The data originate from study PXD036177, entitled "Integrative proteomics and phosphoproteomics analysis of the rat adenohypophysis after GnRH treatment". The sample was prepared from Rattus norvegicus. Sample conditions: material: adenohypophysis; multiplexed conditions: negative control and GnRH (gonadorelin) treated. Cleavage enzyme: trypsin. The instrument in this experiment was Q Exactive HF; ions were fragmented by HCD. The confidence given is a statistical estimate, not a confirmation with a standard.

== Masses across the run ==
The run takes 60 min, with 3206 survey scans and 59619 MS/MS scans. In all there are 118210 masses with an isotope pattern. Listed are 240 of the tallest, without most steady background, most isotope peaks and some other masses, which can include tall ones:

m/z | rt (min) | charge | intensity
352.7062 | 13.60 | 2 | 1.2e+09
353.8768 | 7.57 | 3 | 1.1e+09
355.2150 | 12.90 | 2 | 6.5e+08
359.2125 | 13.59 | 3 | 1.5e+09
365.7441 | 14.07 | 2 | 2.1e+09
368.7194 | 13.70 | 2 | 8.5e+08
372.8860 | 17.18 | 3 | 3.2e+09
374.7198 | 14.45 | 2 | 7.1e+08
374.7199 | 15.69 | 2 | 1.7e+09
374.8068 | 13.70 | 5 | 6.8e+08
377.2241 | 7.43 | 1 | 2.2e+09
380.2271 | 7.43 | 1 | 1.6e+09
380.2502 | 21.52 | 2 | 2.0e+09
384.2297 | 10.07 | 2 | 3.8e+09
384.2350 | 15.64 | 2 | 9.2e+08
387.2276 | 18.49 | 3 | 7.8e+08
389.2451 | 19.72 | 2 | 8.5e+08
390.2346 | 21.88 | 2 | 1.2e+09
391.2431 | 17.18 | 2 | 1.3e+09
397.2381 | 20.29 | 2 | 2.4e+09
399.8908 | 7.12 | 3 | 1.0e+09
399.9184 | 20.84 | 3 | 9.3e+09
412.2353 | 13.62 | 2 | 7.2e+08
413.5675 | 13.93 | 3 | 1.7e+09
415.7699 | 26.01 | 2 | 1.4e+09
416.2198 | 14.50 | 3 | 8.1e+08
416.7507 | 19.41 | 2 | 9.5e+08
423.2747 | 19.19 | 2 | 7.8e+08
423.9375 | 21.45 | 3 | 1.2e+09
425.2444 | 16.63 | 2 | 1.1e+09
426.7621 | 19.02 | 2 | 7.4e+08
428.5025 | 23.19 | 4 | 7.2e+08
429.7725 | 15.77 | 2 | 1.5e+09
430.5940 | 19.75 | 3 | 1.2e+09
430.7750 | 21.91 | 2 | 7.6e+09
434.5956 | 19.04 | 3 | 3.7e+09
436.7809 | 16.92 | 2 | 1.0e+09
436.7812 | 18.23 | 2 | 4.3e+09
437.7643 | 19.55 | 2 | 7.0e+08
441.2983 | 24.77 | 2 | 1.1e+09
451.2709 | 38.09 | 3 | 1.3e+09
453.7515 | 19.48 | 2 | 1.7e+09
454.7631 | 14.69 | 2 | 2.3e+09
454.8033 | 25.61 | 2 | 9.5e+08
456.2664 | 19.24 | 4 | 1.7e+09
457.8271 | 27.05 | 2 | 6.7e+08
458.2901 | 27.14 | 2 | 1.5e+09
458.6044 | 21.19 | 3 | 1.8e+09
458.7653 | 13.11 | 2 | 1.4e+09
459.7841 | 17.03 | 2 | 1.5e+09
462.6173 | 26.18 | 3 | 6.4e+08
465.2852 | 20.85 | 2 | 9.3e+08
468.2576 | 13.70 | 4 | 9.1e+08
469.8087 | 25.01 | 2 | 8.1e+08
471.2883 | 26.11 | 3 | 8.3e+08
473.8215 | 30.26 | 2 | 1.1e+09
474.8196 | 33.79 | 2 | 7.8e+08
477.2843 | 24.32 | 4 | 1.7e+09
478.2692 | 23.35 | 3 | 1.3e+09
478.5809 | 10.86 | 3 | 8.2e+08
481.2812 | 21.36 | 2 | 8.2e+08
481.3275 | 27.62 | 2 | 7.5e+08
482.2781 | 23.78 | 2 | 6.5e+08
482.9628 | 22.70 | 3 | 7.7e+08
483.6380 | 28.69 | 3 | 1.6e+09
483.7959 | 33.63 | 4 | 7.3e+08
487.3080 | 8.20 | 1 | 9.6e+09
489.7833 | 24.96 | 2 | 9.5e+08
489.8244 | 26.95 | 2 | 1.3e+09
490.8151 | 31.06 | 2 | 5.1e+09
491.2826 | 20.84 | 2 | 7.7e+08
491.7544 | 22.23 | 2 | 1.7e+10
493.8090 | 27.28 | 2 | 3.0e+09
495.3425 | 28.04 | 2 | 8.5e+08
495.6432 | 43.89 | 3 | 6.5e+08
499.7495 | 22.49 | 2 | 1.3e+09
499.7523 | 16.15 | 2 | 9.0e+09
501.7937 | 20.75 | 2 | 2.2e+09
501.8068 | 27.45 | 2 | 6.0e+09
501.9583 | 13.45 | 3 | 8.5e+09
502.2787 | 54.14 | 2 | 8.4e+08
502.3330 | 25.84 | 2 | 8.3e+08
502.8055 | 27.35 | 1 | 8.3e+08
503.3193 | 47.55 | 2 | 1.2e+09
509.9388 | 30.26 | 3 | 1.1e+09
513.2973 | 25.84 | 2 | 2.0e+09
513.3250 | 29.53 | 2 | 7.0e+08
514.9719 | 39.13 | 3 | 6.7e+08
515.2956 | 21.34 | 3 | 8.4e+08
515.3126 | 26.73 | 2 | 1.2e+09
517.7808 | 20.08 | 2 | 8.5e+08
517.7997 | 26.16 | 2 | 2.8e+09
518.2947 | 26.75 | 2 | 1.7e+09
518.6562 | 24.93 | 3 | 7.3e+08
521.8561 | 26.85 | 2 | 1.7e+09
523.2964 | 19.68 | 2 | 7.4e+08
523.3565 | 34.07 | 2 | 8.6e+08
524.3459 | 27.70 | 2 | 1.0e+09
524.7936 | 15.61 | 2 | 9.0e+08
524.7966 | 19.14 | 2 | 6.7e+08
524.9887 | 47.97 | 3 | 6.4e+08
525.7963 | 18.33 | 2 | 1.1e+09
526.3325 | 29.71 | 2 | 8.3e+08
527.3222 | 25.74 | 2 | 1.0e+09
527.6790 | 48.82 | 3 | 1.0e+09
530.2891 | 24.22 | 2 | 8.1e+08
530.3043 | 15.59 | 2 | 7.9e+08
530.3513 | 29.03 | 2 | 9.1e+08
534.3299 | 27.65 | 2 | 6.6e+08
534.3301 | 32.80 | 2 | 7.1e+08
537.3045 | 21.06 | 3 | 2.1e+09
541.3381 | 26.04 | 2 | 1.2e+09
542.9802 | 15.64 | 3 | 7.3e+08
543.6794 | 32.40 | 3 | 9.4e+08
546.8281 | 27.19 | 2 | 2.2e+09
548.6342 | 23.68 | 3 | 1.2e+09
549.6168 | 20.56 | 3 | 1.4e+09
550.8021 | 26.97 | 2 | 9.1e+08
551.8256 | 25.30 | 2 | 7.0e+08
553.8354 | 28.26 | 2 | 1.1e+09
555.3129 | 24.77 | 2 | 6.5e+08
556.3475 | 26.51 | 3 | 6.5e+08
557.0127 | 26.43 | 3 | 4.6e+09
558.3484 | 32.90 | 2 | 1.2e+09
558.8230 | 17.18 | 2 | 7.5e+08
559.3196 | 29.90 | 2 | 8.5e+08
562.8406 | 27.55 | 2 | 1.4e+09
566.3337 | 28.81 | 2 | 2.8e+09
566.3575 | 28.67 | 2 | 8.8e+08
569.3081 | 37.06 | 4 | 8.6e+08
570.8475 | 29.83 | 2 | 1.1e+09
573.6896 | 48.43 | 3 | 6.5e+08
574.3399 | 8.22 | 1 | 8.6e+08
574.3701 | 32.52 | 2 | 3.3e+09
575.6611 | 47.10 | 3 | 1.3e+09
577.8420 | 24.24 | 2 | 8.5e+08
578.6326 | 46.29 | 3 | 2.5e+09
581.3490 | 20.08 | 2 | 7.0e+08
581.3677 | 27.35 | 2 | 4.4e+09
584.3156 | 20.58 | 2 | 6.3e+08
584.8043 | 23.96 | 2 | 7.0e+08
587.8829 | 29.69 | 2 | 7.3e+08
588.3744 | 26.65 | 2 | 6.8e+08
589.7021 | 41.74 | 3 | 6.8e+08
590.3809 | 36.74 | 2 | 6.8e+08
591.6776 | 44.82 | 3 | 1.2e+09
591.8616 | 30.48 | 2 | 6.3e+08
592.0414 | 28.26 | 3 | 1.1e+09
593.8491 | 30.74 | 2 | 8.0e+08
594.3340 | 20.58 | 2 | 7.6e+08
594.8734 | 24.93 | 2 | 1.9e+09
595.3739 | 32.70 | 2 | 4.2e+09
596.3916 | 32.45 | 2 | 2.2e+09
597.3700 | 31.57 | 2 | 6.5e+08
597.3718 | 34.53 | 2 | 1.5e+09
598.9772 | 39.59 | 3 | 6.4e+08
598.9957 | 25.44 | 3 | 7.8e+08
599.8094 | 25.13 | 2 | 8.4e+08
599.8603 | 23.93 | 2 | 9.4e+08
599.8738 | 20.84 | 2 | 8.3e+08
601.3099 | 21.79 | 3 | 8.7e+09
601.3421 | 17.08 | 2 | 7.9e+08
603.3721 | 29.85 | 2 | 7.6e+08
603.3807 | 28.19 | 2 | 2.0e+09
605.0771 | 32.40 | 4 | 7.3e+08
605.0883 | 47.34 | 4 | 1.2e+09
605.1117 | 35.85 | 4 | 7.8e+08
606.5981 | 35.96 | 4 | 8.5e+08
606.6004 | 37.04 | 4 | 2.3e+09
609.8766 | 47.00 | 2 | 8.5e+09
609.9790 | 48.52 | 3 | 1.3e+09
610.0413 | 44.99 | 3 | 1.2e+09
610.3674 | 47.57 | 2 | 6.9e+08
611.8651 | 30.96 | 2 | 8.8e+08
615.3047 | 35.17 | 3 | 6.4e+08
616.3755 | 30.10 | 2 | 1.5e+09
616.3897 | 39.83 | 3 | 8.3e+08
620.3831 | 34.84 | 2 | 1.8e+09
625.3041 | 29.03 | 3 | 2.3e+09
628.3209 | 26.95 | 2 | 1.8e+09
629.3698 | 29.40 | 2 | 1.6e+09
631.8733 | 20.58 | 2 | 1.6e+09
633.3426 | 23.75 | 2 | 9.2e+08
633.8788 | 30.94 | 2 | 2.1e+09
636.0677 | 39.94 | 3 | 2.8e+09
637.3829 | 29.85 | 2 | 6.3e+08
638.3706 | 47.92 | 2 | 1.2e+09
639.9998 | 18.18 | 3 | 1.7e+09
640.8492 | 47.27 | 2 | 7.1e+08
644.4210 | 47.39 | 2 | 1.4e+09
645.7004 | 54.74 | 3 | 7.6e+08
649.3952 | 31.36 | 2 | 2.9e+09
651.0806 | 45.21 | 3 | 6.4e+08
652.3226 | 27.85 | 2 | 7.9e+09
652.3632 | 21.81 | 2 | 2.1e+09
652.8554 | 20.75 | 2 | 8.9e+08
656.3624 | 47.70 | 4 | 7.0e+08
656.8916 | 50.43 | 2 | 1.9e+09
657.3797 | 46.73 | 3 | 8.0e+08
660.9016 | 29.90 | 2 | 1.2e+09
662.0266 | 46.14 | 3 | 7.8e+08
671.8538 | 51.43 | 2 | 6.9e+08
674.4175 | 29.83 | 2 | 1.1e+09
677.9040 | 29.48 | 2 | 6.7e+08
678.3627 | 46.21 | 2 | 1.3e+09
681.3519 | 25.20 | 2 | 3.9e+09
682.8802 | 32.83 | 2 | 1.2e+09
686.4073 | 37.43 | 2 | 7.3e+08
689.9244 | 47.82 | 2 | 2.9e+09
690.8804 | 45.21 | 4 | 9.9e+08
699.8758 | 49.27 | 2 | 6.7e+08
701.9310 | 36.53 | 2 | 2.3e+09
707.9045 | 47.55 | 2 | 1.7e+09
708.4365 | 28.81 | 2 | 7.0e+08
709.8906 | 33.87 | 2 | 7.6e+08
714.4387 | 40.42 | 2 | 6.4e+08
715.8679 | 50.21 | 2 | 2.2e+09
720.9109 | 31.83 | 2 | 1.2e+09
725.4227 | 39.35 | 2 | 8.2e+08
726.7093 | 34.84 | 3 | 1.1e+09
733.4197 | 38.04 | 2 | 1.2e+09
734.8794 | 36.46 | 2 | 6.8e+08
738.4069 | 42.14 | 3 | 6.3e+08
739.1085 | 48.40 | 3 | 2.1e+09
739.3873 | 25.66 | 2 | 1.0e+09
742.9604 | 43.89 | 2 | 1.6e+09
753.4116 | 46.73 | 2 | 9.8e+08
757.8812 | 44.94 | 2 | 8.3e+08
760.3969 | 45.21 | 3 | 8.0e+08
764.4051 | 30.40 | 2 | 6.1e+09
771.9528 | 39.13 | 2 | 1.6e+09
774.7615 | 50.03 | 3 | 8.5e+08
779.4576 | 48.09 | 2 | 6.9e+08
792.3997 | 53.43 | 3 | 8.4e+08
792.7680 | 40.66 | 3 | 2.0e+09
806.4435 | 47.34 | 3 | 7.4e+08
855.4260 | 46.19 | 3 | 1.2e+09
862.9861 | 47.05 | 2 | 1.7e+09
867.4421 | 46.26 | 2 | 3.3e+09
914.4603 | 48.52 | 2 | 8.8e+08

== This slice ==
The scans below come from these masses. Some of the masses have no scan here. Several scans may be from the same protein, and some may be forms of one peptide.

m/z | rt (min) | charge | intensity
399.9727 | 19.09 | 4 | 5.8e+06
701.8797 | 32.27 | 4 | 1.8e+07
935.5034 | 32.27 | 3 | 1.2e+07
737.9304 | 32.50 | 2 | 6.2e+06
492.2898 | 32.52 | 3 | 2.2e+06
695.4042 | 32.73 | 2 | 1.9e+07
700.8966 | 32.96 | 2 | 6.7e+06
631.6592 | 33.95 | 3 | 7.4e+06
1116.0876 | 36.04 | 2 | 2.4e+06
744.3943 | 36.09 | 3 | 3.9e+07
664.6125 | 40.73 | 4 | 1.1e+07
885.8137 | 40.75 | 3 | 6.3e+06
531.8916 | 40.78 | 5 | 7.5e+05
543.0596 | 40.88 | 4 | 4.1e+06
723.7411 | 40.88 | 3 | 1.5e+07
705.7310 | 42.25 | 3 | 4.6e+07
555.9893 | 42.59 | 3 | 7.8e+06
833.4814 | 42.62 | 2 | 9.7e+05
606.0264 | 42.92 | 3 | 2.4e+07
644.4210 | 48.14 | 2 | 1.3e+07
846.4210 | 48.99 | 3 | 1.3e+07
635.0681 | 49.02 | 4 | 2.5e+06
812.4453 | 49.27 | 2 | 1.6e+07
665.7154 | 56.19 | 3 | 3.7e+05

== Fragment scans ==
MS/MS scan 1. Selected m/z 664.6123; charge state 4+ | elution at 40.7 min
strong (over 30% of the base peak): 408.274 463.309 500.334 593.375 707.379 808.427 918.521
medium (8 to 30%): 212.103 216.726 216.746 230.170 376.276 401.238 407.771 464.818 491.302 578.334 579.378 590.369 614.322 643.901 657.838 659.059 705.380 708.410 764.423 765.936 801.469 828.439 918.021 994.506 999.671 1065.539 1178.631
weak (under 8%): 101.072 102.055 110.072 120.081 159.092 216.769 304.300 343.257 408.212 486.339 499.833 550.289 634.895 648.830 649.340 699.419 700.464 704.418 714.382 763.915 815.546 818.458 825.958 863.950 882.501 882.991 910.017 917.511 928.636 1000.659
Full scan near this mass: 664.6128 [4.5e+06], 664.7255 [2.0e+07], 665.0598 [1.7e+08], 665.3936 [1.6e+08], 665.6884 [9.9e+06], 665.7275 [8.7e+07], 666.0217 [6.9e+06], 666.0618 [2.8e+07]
Peptide: [TMT6plex]-SSLATMAHAQSLVEAQPNVDK[TMT6plex]
Reliability: very high
Protein: 2-oxoglutarate dehydrogenase complex component E1 (Ogdh, Q5XI78)
Fragment assignments: 376.276 [y1]; 230.170 [cleaved tag]; 801.469 [y5]; 657.838 [b11++]; 491.302 [y2]; 401.238 [y5++]; 705.380 [b12-H2O++]; 764.423 [b13++ isotope]; 590.369 [y3]; 828.439 [b14++]; 614.322 [b10++]; 763.915 [b13++]; 714.382 [b12++]; 648.830 [b11-H2O++]; 704.418 [y4]; 102.055 [imm. E]; 863.950 [b15++]; 550.289 [b9++]; 101.072 [imm. Q]; 110.072 [imm. H]; 882.991 [y14++]

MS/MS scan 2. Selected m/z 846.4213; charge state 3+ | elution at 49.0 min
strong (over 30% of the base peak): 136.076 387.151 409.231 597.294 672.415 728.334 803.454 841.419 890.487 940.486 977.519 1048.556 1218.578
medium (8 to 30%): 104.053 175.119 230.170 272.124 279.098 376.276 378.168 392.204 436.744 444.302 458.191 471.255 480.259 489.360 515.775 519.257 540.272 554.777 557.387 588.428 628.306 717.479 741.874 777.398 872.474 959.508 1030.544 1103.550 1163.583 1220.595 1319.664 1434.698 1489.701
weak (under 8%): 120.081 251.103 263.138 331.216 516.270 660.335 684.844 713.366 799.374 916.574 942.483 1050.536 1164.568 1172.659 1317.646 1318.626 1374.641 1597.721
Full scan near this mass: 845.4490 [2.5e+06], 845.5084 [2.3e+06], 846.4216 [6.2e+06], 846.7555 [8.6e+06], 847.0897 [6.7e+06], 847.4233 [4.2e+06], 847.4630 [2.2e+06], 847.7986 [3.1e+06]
Peptide: [TMT6plex]-TIIDMSSAN[Deamidated]GVDYVIMGMPHR
Reliability: very high
Protein: 2-oxoglutarate dehydrogenase complex component E1 (Ogdh, Q5XI78)
Fragment assignments: 841.419 [y7]; 672.415 [b4]; 728.334 [y6]; 597.294 [y5]; 409.231 [y3]; 136.076 [imm. Y]; 1218.578 [y10]; 803.454 [b5]; 940.486 [y8]; 890.487 [b6]; 1048.556 [b8]; 387.151 [internal N[Deamidated]GVD]; 977.519 [b7]; 1220.595 [b10]; 557.387 [b3]; 104.053 [imm. M]; 959.508 [b7-H2O]; 175.119 [y1]; 1030.544 [b8-H2O]; 1434.698 [b12]; 1103.550 [y9]; 444.302 [b2]; 1489.701 [y13]; 540.272 [y4]; 872.474 [b6-H2O]; 392.204 [y3-NH3]; 230.170 [cleaved tag]; 1163.583 [b9]; 272.124 [internal N[Deamidated]GV]; 378.168 [internal VDY]; 1319.664 [b11]; 279.098 [internal DY]; 1317.646 [y11]; 251.103 [internal DY-CO]; 331.216 [b1]; 263.138 [internal YV]

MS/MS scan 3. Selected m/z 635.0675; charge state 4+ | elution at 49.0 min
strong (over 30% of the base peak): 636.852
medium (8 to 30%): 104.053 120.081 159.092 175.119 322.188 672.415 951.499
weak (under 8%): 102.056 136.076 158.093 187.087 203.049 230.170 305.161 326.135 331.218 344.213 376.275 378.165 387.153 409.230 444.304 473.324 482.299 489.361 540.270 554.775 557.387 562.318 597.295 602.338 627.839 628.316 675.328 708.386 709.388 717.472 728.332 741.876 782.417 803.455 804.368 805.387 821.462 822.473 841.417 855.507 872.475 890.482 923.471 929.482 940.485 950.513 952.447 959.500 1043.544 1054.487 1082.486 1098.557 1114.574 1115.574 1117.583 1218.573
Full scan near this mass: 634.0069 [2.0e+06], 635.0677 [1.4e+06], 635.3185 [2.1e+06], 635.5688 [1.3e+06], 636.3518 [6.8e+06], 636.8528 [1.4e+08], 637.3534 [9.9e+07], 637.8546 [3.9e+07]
The same neutral mass as scan 2, at another charge and at about the same time. Recurring here: that scan's y1, y3, y4, y5, y6, y7, y8 and y10.
Peptide: [TMT6plex]-TIIDMSSAN[Deamidated]GVDYVIMGMPHR
Reliability: high
Protein: 2-oxoglutarate dehydrogenase complex component E1 (Ogdh, Q5XI78)
Fragment assignments: 672.415 [b4]; 104.053 [imm. M]; 175.119 [y1]; 728.332 [y6]; 841.417 [y7]; 597.295 [y5]; 230.170 [cleaved tag]; 136.076 [imm. Y]; 409.230 [y3]; 803.455 [b5]; 444.304 [b2]; 557.387 [b3]; 940.485 [y8]; 1218.573 [y10]; 387.153 [internal N[Deamidated]GVD]; 158.093 [y1-NH3]; 872.475 [b6-H2O]; 959.500 [b7-H2O]; 378.165 [internal VDY]; 540.270 [y4]; 331.218 [b1]; 890.482 [b6]

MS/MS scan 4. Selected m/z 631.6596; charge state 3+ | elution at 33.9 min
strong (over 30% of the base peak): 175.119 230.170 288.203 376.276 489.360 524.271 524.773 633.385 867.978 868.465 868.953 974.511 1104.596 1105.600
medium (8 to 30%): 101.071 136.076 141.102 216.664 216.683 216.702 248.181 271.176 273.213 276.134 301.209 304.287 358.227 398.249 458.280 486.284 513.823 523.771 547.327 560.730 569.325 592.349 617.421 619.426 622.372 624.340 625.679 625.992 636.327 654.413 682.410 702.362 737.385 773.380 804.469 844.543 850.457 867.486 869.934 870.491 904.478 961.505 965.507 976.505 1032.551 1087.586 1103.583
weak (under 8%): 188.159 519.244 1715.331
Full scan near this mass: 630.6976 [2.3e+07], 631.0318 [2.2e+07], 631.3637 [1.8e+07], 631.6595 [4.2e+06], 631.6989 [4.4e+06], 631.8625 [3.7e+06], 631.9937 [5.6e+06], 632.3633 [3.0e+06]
Peptide: [TMT6plex]-QQM[Oxidation]LDQDELLASTR
Reliability: high
Protein: Kinesin heavy chain isoform 5C (Kif5c, P56536)
Fragment assignments: 230.170 [cleaved tag]; 175.119 [y1]; 682.410 [b4-CH4SO]; 101.071 [imm. Q]; 904.478 [y8]; 358.227 [b1]; 569.325 [b3-CH4SO]; 1032.551 [y9]; 486.284 [b2]; 547.327 [y5]; 625.992 [precursor-NH3+++]

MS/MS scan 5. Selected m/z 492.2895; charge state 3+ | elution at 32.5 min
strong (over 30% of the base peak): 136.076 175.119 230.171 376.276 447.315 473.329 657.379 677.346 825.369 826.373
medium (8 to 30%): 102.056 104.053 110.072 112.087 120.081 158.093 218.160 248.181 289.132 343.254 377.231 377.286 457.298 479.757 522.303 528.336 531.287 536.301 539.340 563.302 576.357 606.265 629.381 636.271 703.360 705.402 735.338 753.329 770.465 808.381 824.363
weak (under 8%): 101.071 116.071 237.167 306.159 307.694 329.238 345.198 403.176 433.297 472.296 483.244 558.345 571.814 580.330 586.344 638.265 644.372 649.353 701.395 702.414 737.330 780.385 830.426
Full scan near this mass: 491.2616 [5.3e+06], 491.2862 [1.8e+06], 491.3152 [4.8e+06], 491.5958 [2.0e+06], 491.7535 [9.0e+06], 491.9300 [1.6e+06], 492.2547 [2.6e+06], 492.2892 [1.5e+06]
Peptide: [TMT6plex]-VQAELEEAK[TMT6plex]
Reliability: very high
Protein: Lamin B2 (Lmnb2, D3ZLC1)
Fragment assignments: 376.276 [y1]; 230.171 [cleaved tag]; 657.379 [b4]; 447.315 [y2]; 102.056 [imm. E]; 576.357 [y3]; 528.336 [b3]; 770.465 [b5]; 457.298 [b2]; 705.402 [y4]; 629.381 [a4]; 101.071 [imm. Q]; 558.345 [y3-H2O]; 329.238 [b1]

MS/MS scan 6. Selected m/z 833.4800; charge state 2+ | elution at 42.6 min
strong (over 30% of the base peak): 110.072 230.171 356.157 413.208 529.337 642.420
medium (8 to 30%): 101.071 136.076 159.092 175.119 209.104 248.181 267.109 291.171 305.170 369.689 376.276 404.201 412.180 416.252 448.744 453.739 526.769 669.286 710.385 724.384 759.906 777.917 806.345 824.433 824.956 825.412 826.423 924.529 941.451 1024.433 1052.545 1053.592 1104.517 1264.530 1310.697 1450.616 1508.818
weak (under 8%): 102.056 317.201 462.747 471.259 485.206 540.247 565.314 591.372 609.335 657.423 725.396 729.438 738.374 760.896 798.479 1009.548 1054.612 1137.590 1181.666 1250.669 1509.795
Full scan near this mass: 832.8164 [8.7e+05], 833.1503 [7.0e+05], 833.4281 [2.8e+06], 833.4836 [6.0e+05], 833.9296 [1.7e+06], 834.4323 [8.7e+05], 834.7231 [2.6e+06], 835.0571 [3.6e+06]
Peptide: [TMT6plex]-SVIQHLEVELNR
Reliability: high
Protein: Kinesin heavy chain isoform 5C (Kif5c, P56536)
Fragment assignments: 110.072 [imm. H]; 230.171 [cleaved tag]; 175.119 [y1]; 824.956 [precursor-NH3++]; 101.071 [imm. Q]; 317.201 [b1]; 657.423 [b4]; 102.056 [imm. E]; 1250.669 [y10]; 1009.548 [y8]; 1137.590 [y9]

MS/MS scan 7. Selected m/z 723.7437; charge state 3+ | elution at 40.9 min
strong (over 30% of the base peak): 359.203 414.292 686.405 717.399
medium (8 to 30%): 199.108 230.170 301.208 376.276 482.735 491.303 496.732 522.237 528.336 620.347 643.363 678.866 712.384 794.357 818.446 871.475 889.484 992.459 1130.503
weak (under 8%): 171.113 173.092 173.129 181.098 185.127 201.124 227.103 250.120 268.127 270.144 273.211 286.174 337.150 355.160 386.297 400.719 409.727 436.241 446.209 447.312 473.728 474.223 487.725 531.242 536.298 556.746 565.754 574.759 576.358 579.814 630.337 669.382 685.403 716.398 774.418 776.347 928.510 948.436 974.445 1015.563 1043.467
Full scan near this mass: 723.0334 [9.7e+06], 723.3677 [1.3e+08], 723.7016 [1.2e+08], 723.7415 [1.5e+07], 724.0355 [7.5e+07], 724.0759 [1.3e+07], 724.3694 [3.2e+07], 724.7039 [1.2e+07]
Peptide: [TMT6plex]-ELAAC[Carbamidomethyl]QLLISQHEAK[TMT6plex]
Reliability: high
Protein: Kinesin heavy chain isoform 5C (Kif5c, P56536)
Fragment assignments: 376.276 [y1]; 230.170 [cleaved tag]; 928.510 [y6]; 1015.563 [b7]; 447.312 [y2]; 576.358 [y3]

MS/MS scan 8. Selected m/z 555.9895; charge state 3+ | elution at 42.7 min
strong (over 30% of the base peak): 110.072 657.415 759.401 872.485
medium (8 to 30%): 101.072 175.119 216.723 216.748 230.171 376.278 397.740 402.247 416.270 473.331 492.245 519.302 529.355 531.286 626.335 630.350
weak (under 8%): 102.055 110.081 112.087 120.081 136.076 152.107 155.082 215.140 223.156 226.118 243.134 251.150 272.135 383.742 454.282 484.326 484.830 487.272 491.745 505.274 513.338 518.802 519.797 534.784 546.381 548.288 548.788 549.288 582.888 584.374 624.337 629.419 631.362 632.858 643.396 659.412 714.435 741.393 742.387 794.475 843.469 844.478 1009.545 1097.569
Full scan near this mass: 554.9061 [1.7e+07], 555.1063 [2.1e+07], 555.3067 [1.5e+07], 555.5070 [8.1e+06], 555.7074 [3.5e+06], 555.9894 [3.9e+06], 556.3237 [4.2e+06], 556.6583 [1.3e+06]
Same neutral mass as scan 6, at another charge and at about the same time. Recurring here: that scan's b4, y1 and y8.
Peptide: [TMT6plex]-SVIQHLEVELNR
Reliability: very high
Protein: Kinesin heavy chain isoform 5C (Kif5c, P56536)
Fragment assignments: 110.072 [imm. H]; 657.415 [b4]; 759.401 [y6]; 872.485 [y7]; 529.355 [b3]; 397.740 [b5++]; 630.350 [y5]; 416.270 [b2]; 230.171 [cleaved tag]; 101.072 [imm. Q]; 175.119 [y1]; 402.247 [y3]; 531.286 [y4]; 518.802 [b7++]; 1009.545 [y8]; 454.282 [b6++]; 505.274 [y8++]; 102.055 [imm. E]; 794.475 [b5]; 741.393 [y6-H2O]; 251.150 [internal HL]; 629.419 [a4]; 223.156 [internal HL-CO]; 272.135 [y2-NH3]; 243.134 [internal LE]; 632.858 [b9++]; 215.140 [internal LE-CO]; 112.087 [imm. R-NH3]

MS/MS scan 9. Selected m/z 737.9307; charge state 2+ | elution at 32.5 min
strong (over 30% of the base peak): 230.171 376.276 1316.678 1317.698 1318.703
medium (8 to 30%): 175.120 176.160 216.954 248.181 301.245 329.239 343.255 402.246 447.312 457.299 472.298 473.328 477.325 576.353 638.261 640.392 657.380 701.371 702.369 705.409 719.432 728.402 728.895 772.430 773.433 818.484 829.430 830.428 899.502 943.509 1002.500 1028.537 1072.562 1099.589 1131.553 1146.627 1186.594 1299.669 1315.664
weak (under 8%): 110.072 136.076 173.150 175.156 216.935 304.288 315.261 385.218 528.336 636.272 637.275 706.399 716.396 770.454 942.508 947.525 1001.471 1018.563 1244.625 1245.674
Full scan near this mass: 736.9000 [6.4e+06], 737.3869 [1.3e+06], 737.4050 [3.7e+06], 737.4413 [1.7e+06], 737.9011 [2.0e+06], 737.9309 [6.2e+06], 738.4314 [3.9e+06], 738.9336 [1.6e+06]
The same neutral mass as scan 5, in a different charge state and at about the same time. The peaks in common include that scan's b2, b3, b4, b5, y1, y2, y3 and y4.
Peptide: [TMT6plex]-VQAELEEAK[TMT6plex]
Reliability: very high
Protein: Lamin B2 (Lmnb2, D3ZLC1)
Fragment assignments: 230.171 [cleaved tag]; 376.276 [y1]; 329.239 [b1]; 447.312 [y2]; 1146.627 [y8]; 457.299 [b2]; 301.245 [a1]; 1028.537 [b7]; 705.409 [y4]; 657.380 [b4]; 576.353 [y3]; 899.502 [b6]; 818.484 [y5]; 1099.589 [b8]; 1018.563 [y7]; 528.336 [b3]; 770.454 [b5]; 947.525 [y6]
Likely co-fragmented peptide: [TMT6plex]-LENDQIENLR, charge 2, m/z 736.90; its peaks: 175.120 [y1]; 402.246 [y3]; 472.298 [b2]; 701.371 [b4]; 772.430 [y6]; 829.430 [b5]; 942.508 [b6]

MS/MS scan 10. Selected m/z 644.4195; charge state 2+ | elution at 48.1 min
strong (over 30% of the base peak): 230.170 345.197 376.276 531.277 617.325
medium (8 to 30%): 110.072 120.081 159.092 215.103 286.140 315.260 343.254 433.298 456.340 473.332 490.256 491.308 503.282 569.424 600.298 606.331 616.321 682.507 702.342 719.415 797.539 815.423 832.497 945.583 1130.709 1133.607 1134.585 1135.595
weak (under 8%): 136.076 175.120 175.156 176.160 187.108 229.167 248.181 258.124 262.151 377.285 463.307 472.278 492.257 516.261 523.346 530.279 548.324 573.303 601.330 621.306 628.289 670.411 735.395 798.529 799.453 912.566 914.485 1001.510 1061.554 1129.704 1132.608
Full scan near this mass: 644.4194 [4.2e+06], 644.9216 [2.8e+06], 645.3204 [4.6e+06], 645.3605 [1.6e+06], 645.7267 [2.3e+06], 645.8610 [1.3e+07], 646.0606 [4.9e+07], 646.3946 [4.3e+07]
Peptide: [TMT6plex]-LLLLN[Deamidated]DK[TMT6plex]
Reliability: very high
Protein: Kinesin heavy chain isoform 5C (Kif5c, P56536)
Fragment assignments: 230.170 [cleaved tag]; 376.276 [y1]; 491.308 [y2]; 343.254 [b1]; 606.331 [y3]; 569.424 [b3]; 456.340 [b2]; 797.539 [b5]; 719.415 [y4]; 315.260 [a1]; 945.583 [y6]; 682.507 [b4]; 832.497 [y5]; 912.566 [b6]

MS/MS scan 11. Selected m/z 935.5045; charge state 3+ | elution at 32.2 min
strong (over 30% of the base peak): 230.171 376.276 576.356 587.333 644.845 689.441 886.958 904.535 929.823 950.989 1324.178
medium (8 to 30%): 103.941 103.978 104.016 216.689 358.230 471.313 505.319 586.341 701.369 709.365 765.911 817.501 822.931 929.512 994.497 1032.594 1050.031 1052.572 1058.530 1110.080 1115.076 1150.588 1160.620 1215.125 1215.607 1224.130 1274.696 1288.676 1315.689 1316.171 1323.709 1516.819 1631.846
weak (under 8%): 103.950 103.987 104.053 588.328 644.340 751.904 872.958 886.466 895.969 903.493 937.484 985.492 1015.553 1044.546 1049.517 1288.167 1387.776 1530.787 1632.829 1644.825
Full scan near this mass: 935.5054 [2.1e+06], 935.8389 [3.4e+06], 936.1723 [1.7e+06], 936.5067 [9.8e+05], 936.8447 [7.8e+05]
Peptide: [TMT6plex]-QLDDK[TMT6plex]DDEINQQSQLAEK[TMT6plex]
Reliability: very high
Protein: Kinesin heavy chain isoform 5C (Kif5c, P56536)
Fragment assignments: 929.823 [precursor-NH3+++]; 644.845 [b7++]; 576.356 [y3]; 904.535 [y6]; 587.333 [b6++]; 376.276 [y1]; 230.171 [cleaved tag]; 950.989 [b12++]; 886.958 [b11++]; 689.441 [y4]; 505.319 [y2]; 701.369 [b4]; 709.365 [b8++]; 586.341 [b3]; 822.931 [b10++]; 1058.530 [b14++]; 1032.594 [y7]; 1110.080 [y15++]; 765.911 [b9++]; 1115.076 [b15++]; 1052.572 [y14++]; 817.501 [y5]; 358.230 [b1]; 1516.819 [y11]; 1274.696 [y9]; 1288.676 [b7]; 994.497 [b13++]; 1215.125 [b17++]; 1050.031 [b14-NH3++]; 1224.130 [y17++]; 1150.588 [b16++]; 471.313 [b2]; 1631.846 [y12]; 1530.787 [b9]; 1049.517 [b14-H2O++]; 985.492 [b13-H2O++]; 1015.553 [y7-NH3]; 1387.776 [y10]

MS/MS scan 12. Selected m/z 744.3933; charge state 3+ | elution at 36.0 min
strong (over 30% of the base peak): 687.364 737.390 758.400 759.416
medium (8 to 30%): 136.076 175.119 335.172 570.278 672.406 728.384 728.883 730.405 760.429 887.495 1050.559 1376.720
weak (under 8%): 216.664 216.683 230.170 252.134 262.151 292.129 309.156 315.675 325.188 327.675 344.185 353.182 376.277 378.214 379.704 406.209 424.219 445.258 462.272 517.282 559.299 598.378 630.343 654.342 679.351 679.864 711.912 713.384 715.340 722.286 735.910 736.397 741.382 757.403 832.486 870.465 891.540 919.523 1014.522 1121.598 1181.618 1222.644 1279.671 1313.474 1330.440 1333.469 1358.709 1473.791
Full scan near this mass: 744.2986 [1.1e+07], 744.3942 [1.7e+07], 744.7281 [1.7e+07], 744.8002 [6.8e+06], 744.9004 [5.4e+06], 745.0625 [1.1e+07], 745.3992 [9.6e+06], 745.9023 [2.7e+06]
Peptide: [TMT6plex]-NTNAGAPPGTAYQSPLSLSR
Reliability: very high
Protein: 2-oxoglutarate dehydrogenase complex component E1 (Ogdh, Q5XI78)
Fragment assignments: 758.400 [b6]; 737.390 [y14++]; 687.364 [b5]; 730.405 [a6]; 672.406 [y6]; 1050.559 [y9]; 887.495 [y8]; 1376.720 [y13]; 175.119 [y1]; 728.883 [y14-NH3++]; 136.076 [imm. Y]; 728.384 [y14-H2O++]; 353.182 [internal PPGT]; 559.299 [b3]; 1121.598 [y10]; 230.170 [cleaved tag]; 630.343 [b4]; 252.134 [internal PPG]; 424.219 [internal PPGTA]; 1279.671 [y12]; 462.272 [y4]; 262.151 [y2]; 1181.618 [b11]; 679.864 [y13-H2O++]; 870.465 [y8-NH3]; 292.129 [internal YQ]; 1358.709 [y13-H2O]; 445.258 [b2]; 1222.644 [y11]

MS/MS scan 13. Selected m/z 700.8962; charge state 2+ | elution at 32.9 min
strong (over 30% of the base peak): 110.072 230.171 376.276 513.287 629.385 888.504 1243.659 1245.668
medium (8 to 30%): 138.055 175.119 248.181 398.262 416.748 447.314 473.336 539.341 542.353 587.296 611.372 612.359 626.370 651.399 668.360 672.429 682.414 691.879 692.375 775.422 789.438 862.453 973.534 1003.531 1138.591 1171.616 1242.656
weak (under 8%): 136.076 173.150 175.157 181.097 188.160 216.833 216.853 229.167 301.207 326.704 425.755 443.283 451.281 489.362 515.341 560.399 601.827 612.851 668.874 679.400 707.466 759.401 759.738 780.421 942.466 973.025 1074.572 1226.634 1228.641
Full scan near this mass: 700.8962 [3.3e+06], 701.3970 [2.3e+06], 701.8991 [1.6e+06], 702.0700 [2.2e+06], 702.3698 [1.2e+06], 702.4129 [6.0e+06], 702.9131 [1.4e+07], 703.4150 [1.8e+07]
Peptide: [TMT6plex]-PADVYSYK[TMT6plex]
Reliability: very high
Protein: phosphatidate phosphatase (Lpin1, A6HAS6)
Fragment assignments: 230.171 [cleaved tag]; 513.287 [b3]; 376.276 [y1]; 888.504 [y5]; 789.438 [y4]; 612.359 [b4]; 626.370 [y3]; 775.422 [b5]; 539.341 [y2]; 398.262 [b2]; 862.453 [b6]; 1003.531 [y6]; 136.076 [imm. Y]; 1074.572 [y7]

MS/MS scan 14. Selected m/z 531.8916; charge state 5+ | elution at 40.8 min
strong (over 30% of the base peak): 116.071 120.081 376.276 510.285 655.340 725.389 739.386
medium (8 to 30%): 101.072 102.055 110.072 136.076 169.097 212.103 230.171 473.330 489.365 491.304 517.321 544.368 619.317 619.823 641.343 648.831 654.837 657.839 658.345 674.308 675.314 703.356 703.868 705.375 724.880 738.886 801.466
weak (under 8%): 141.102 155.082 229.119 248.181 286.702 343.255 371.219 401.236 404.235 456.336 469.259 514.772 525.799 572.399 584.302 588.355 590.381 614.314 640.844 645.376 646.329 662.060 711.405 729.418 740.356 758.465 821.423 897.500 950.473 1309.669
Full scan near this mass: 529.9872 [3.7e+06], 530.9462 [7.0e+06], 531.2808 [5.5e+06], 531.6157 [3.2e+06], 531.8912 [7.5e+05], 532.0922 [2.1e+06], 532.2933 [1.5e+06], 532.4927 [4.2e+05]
Same neutral mass as scan 1, at another charge and at about the same time. Recurring here: scan 1's b10++, b11++, y1, y2, y3, y5 and y5++.
Peptide: [TMT6plex]-SSLATMAHAQSLVEAQPNVDK[TMT6plex]
Reliability: very high
Protein: 2-oxoglutarate dehydrogenase complex component E1 (Ogdh, Q5XI78)
Fragment assignments: 376.276 [y1]; 491.304 [y2]; 230.171 [cleaved tag]; 102.055 [imm. E]; 801.466 [y5]; 110.072 [imm. H]; 658.345 [b11++ isotope]; 657.839 [b11++]; 648.831 [b11-H2O++]; 705.375 [b12-H2O++]; 517.321 [b3]; 101.072 [imm. Q]; 401.236 [y5++]; 590.381 [y3]; 614.314 [b10++]; 404.235 [b2]; 588.355 [b4]; 514.772 [b8++]

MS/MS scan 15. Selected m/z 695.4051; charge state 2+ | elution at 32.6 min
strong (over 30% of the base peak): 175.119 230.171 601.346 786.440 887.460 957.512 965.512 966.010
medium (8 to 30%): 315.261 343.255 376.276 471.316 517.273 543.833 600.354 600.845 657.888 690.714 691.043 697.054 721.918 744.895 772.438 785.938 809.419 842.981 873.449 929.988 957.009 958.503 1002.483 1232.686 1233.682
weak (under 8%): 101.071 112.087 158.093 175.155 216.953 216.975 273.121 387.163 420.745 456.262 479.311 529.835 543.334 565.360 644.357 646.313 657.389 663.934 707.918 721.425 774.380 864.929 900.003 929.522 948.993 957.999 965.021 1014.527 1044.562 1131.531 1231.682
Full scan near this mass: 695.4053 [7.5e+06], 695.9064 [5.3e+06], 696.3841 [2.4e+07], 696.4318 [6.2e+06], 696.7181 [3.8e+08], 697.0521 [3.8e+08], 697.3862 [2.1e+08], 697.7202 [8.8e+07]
Peptide: [TMT6plex]-ALELENDK[TMT6plex]
Reliability: low
Protein: Lamin B2 (Lmnb2, D3ZLC1), if the peptide is right
Fragment assignments: 230.171 [cleaved tag]; 376.276 [y1]; 958.503 [y6-H2O]; 543.334 [b3]; 1014.527 [b7]

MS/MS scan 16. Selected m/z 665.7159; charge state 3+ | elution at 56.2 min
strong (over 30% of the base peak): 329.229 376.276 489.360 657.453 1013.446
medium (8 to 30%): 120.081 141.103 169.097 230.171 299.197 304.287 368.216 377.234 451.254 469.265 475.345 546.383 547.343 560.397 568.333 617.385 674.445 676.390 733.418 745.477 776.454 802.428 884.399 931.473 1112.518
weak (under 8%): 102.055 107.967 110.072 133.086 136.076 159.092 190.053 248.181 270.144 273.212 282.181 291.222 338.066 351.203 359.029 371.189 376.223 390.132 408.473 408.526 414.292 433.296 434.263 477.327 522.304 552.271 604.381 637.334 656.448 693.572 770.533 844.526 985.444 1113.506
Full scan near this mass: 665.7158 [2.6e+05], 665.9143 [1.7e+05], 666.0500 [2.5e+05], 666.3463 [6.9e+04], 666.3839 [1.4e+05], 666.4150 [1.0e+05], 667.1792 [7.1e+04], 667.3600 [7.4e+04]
Peptide: [TMT6plex]-FGLEGC[Trioxidation]EVLIPALK[TMT6plex]
Reliability: high
Protein: 2-oxoglutarate dehydrogenase complex component E1 (Ogdh, Q5XI78)
Fragment assignments: 657.453 [y4]; 376.276 [y1]; 489.360 [y2]; 1013.446 [b7]; 329.229 [y4++]; 547.343 [b3]; 560.397 [y3]; 230.171 [cleaved tag]; 676.390 [b4]; 169.097 [internal PA]; 733.418 [b5]; 1112.518 [b8]; 141.103 [internal PA-CO]; 377.234 [b1]; 120.081 [imm. F]; 884.399 [b6]; 102.055 [imm. E]; 434.263 [b2]; 338.066 [internal EGC[Trioxidation]]; 282.181 [internal IPA]; 770.533 [y5]

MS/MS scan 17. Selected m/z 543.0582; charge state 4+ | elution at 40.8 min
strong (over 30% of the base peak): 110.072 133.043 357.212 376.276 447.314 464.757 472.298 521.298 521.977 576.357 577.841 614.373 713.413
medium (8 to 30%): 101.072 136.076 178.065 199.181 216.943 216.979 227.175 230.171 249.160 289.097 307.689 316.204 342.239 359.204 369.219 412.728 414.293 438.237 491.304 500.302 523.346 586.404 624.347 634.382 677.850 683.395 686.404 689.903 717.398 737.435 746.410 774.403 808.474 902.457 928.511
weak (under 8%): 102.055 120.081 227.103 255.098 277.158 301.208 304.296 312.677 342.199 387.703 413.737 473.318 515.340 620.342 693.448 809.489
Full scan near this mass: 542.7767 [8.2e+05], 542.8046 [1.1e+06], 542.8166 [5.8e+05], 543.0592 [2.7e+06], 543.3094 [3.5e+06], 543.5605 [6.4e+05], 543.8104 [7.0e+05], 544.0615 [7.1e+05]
The same neutral mass as scan 7, in a different charge state and at about the same time. Recurring here: scan 7's y1, y2, y3 and y6.
Peptide: [TMT6plex]-ELAAC[Carbamidomethyl]QLLISQHEAK[TMT6plex]
Reliability: very high
Protein: Kinesin heavy chain isoform 5C (Kif5c, P56536)
Fragment assignments: 614.373 [b4]; 376.276 [y1]; 133.043 [imm. C(cam)]; 576.357 [y3]; 447.314 [y2]; 464.757 [y6++]; 577.841 [y8++]; 713.413 [y4]; 472.298 [b2]; 521.298 [y7++]; 110.072 [imm. H]; 357.212 [y4++]; 230.171 [cleaved tag]; 101.072 [imm. Q]; 902.457 [b6]; 634.382 [y9++]; 928.511 [y6]; 774.403 [b5]; 689.903 [y10-NH3++]; 289.097 [internal C[Carbamidomethyl]Q]; 199.181 [internal LL-CO]; 227.175 [internal LL]; 412.728 [y5-NH3++]; 746.410 [a5]; 102.055 [imm. E]; 515.340 [a3]

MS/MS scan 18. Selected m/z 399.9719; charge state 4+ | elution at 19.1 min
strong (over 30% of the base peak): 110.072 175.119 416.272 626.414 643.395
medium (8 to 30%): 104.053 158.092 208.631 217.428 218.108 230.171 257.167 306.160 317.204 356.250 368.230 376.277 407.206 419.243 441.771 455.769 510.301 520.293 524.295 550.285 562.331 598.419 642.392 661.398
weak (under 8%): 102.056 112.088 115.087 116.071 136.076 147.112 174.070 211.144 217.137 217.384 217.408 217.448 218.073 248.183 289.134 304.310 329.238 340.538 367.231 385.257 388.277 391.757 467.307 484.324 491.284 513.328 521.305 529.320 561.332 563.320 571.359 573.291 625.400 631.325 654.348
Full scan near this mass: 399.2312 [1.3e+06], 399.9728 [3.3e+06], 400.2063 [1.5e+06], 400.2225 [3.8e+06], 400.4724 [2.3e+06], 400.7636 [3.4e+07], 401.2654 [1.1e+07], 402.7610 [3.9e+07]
Peptide: [TMT6plex]-VAERPQHMLMR
Reliability: moderate
Protein: Ribonucleoside-diphosphate reductase (Rrm1, A0A8I5Y915), if the peptide is right
Fragment assignments: 175.119 [y1]; 110.072 [imm. H]; 419.243 [y3]; 104.053 [imm. M]; 230.171 [cleaved tag]; 455.769 [b6++]; 158.092 [y1-NH3]; 550.285 [y4]; 524.295 [b7++]; 306.160 [y2]; 112.088 [imm. R-NH3]; 102.056 [imm. E]; 329.238 [b1]; 289.134 [y2-NH3]; 529.320 [b3]

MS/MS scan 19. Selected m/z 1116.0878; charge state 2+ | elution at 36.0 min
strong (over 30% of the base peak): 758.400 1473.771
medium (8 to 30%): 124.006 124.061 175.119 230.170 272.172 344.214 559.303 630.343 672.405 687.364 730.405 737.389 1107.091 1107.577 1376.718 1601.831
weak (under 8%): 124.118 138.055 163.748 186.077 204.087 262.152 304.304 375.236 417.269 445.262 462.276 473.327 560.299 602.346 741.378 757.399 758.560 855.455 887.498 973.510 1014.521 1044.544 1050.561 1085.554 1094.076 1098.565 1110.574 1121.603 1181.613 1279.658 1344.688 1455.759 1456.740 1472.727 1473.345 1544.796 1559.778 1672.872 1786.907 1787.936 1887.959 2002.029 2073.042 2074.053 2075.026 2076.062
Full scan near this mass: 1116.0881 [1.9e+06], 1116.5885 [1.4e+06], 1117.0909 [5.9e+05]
Same neutral mass as scan 12, in a different charge state and at about the same time. The peaks in common include scan 12's y2, y6, y8, y9, y10, y12, y13 and y14++.
Peptide: [TMT6plex]-NTNAGAPPGTAYQSPLSLSR
Reliability: very high
Protein: 2-oxoglutarate dehydrogenase complex component E1 (Ogdh, Q5XI78)
Fragment assignments: 758.400 [b6]; 1473.771 [y14]; 1107.577 [precursor-NH3++]; 687.364 [b5]; 730.405 [a6]; 630.343 [b4]; 559.303 [b3]; 737.389 [y14++]; 344.214 [b1]; 230.170 [cleaved tag]; 1601.831 [y16]; 1107.091 [precursor-H2O++]; 672.405 [y6]; 1376.718 [y13]; 175.119 [y1]; 445.262 [b2]; 1544.796 [y15]; 602.346 [a4]; 1672.872 [y17]; 1456.740 [y14-NH3]; 1121.603 [y10]; 887.498 [y8]; 855.455 [b7]; 1455.759 [y14-H2O]; 1050.561 [y9]; 1472.727 [b13]; 741.378 [b6-NH3]; 1786.907 [y18]; 1887.959 [y19]; 1559.778 [b14]; 1110.574 [b10]; 262.152 [y2]; 1344.688 [b12]; 417.269 [a2]; 1279.658 [y12]; 1181.613 [b11]; 375.236 [y3]

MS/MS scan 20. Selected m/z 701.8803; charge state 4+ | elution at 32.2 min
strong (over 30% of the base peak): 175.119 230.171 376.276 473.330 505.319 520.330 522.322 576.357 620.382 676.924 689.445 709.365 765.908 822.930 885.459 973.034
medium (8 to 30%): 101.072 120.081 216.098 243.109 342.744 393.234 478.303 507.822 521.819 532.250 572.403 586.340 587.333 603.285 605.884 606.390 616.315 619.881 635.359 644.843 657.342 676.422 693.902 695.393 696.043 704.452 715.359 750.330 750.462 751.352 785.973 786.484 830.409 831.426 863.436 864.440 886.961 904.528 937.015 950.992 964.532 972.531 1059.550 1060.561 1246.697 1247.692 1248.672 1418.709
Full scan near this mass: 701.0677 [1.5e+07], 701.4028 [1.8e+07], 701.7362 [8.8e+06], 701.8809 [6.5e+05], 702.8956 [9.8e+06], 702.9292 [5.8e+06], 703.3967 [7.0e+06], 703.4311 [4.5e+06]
Same neutral mass as scan 11, in a different charge state and at about the same time. The peaks in common include scan 11's b10++, b11++, b12++, y1, y2, y3, y4 and y6.
Peptide: [TMT6plex]-QLDDK[TMT6plex]DDEINQQSQLAEK[TMT6plex]
Reliability: very high
Protein: Kinesin heavy chain isoform 5C (Kif5c, P56536)
Fragment assignments: 576.357 [y3]; 230.171 [cleaved tag]; 709.365 [b8++]; 376.276 [y1]; 765.908 [b9++]; 505.319 [y2]; 822.930 [b10++]; 689.445 [y4]; 644.843 [b7++]; 886.961 [b11++]; 101.072 [imm. Q]; 904.528 [y6]; 950.992 [b12++]; 587.333 [b6++]; 586.340 [b3]

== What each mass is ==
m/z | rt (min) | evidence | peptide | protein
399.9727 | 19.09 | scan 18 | [TMT6plex]-VAERPQHMLMR (uncertain) | Rrm1, if the peptide is right
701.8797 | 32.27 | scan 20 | [TMT6plex]-QLDDK[TMT6plex]DDEINQQSQLAEK[TMT6plex] | Kif5c
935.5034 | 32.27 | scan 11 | [TMT6plex]-QLDDK[TMT6plex]DDEINQQSQLAEK[TMT6plex] | Kif5c
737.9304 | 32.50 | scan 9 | [TMT6plex]-VQAELEEAK[TMT6plex] | Lmnb2
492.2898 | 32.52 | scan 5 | [TMT6plex]-VQAELEEAK[TMT6plex] | Lmnb2
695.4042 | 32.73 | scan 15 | [TMT6plex]-ALELENDK[TMT6plex] (only a guess) | Lmnb2, if the peptide is right
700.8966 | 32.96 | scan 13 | [TMT6plex]-PADVYSYK[TMT6plex] | Lpin1
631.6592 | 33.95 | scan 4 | [TMT6plex]-QQM[Oxidation]LDQDELLASTR | Kif5c
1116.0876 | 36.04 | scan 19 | [TMT6plex]-NTNAGAPPGTAYQSPLSLSR | Ogdh
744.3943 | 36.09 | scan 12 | [TMT6plex]-NTNAGAPPGTAYQSPLSLSR | Ogdh
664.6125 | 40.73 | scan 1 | [TMT6plex]-SSLATMAHAQSLVEAQPNVDK[TMT6plex] | Ogdh
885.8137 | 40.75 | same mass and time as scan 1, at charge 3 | [TMT6plex]-SSLATMAHAQSLVEAQPNVDK[TMT6plex] | Ogdh
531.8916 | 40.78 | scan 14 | [TMT6plex]-SSLATMAHAQSLVEAQPNVDK[TMT6plex] | Ogdh
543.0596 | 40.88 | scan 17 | [TMT6plex]-ELAAC[Carbamidomethyl]QLLISQHEAK[TMT6plex] | Kif5c
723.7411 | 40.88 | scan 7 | [TMT6plex]-ELAAC[Carbamidomethyl]QLLISQHEAK[TMT6plex] | Kif5c
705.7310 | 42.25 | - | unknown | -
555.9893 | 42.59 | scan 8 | [TMT6plex]-SVIQHLEVELNR | Kif5c
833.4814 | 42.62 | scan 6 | [TMT6plex]-SVIQHLEVELNR | Kif5c
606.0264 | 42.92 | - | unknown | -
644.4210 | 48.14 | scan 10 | [TMT6plex]-LLLLN[Deamidated]DK[TMT6plex] | Kif5c
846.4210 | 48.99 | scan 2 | [TMT6plex]-TIIDMSSAN[Deamidated]GVDYVIMGMPHR | Ogdh
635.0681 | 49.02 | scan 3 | [TMT6plex]-TIIDMSSAN[Deamidated]GVDYVIMGMPHR | Ogdh
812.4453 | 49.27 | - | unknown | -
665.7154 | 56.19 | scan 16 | [TMT6plex]-FGLEGC[Trioxidation]EVLIPALK[TMT6plex] | Ogdh

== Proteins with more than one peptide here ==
- Scans 1, 2, 3, 12, 14, 16 and 19: 4 peptides of 2-oxoglutarate dehydrogenase complex component E1 (Ogdh, Q5XI78). These scans cover residues 82-122 and 278-312 of its 1023 residues.
- Scans 4, 6, 7, 8, 10, 11, 17 and 20: 5 peptides of Kinesin heavy chain isoform 5C (Kif5c, P56536). These scans cover residues 358-369, 426-443, 446-459, 624-638 and 769-775 of its 955 residues.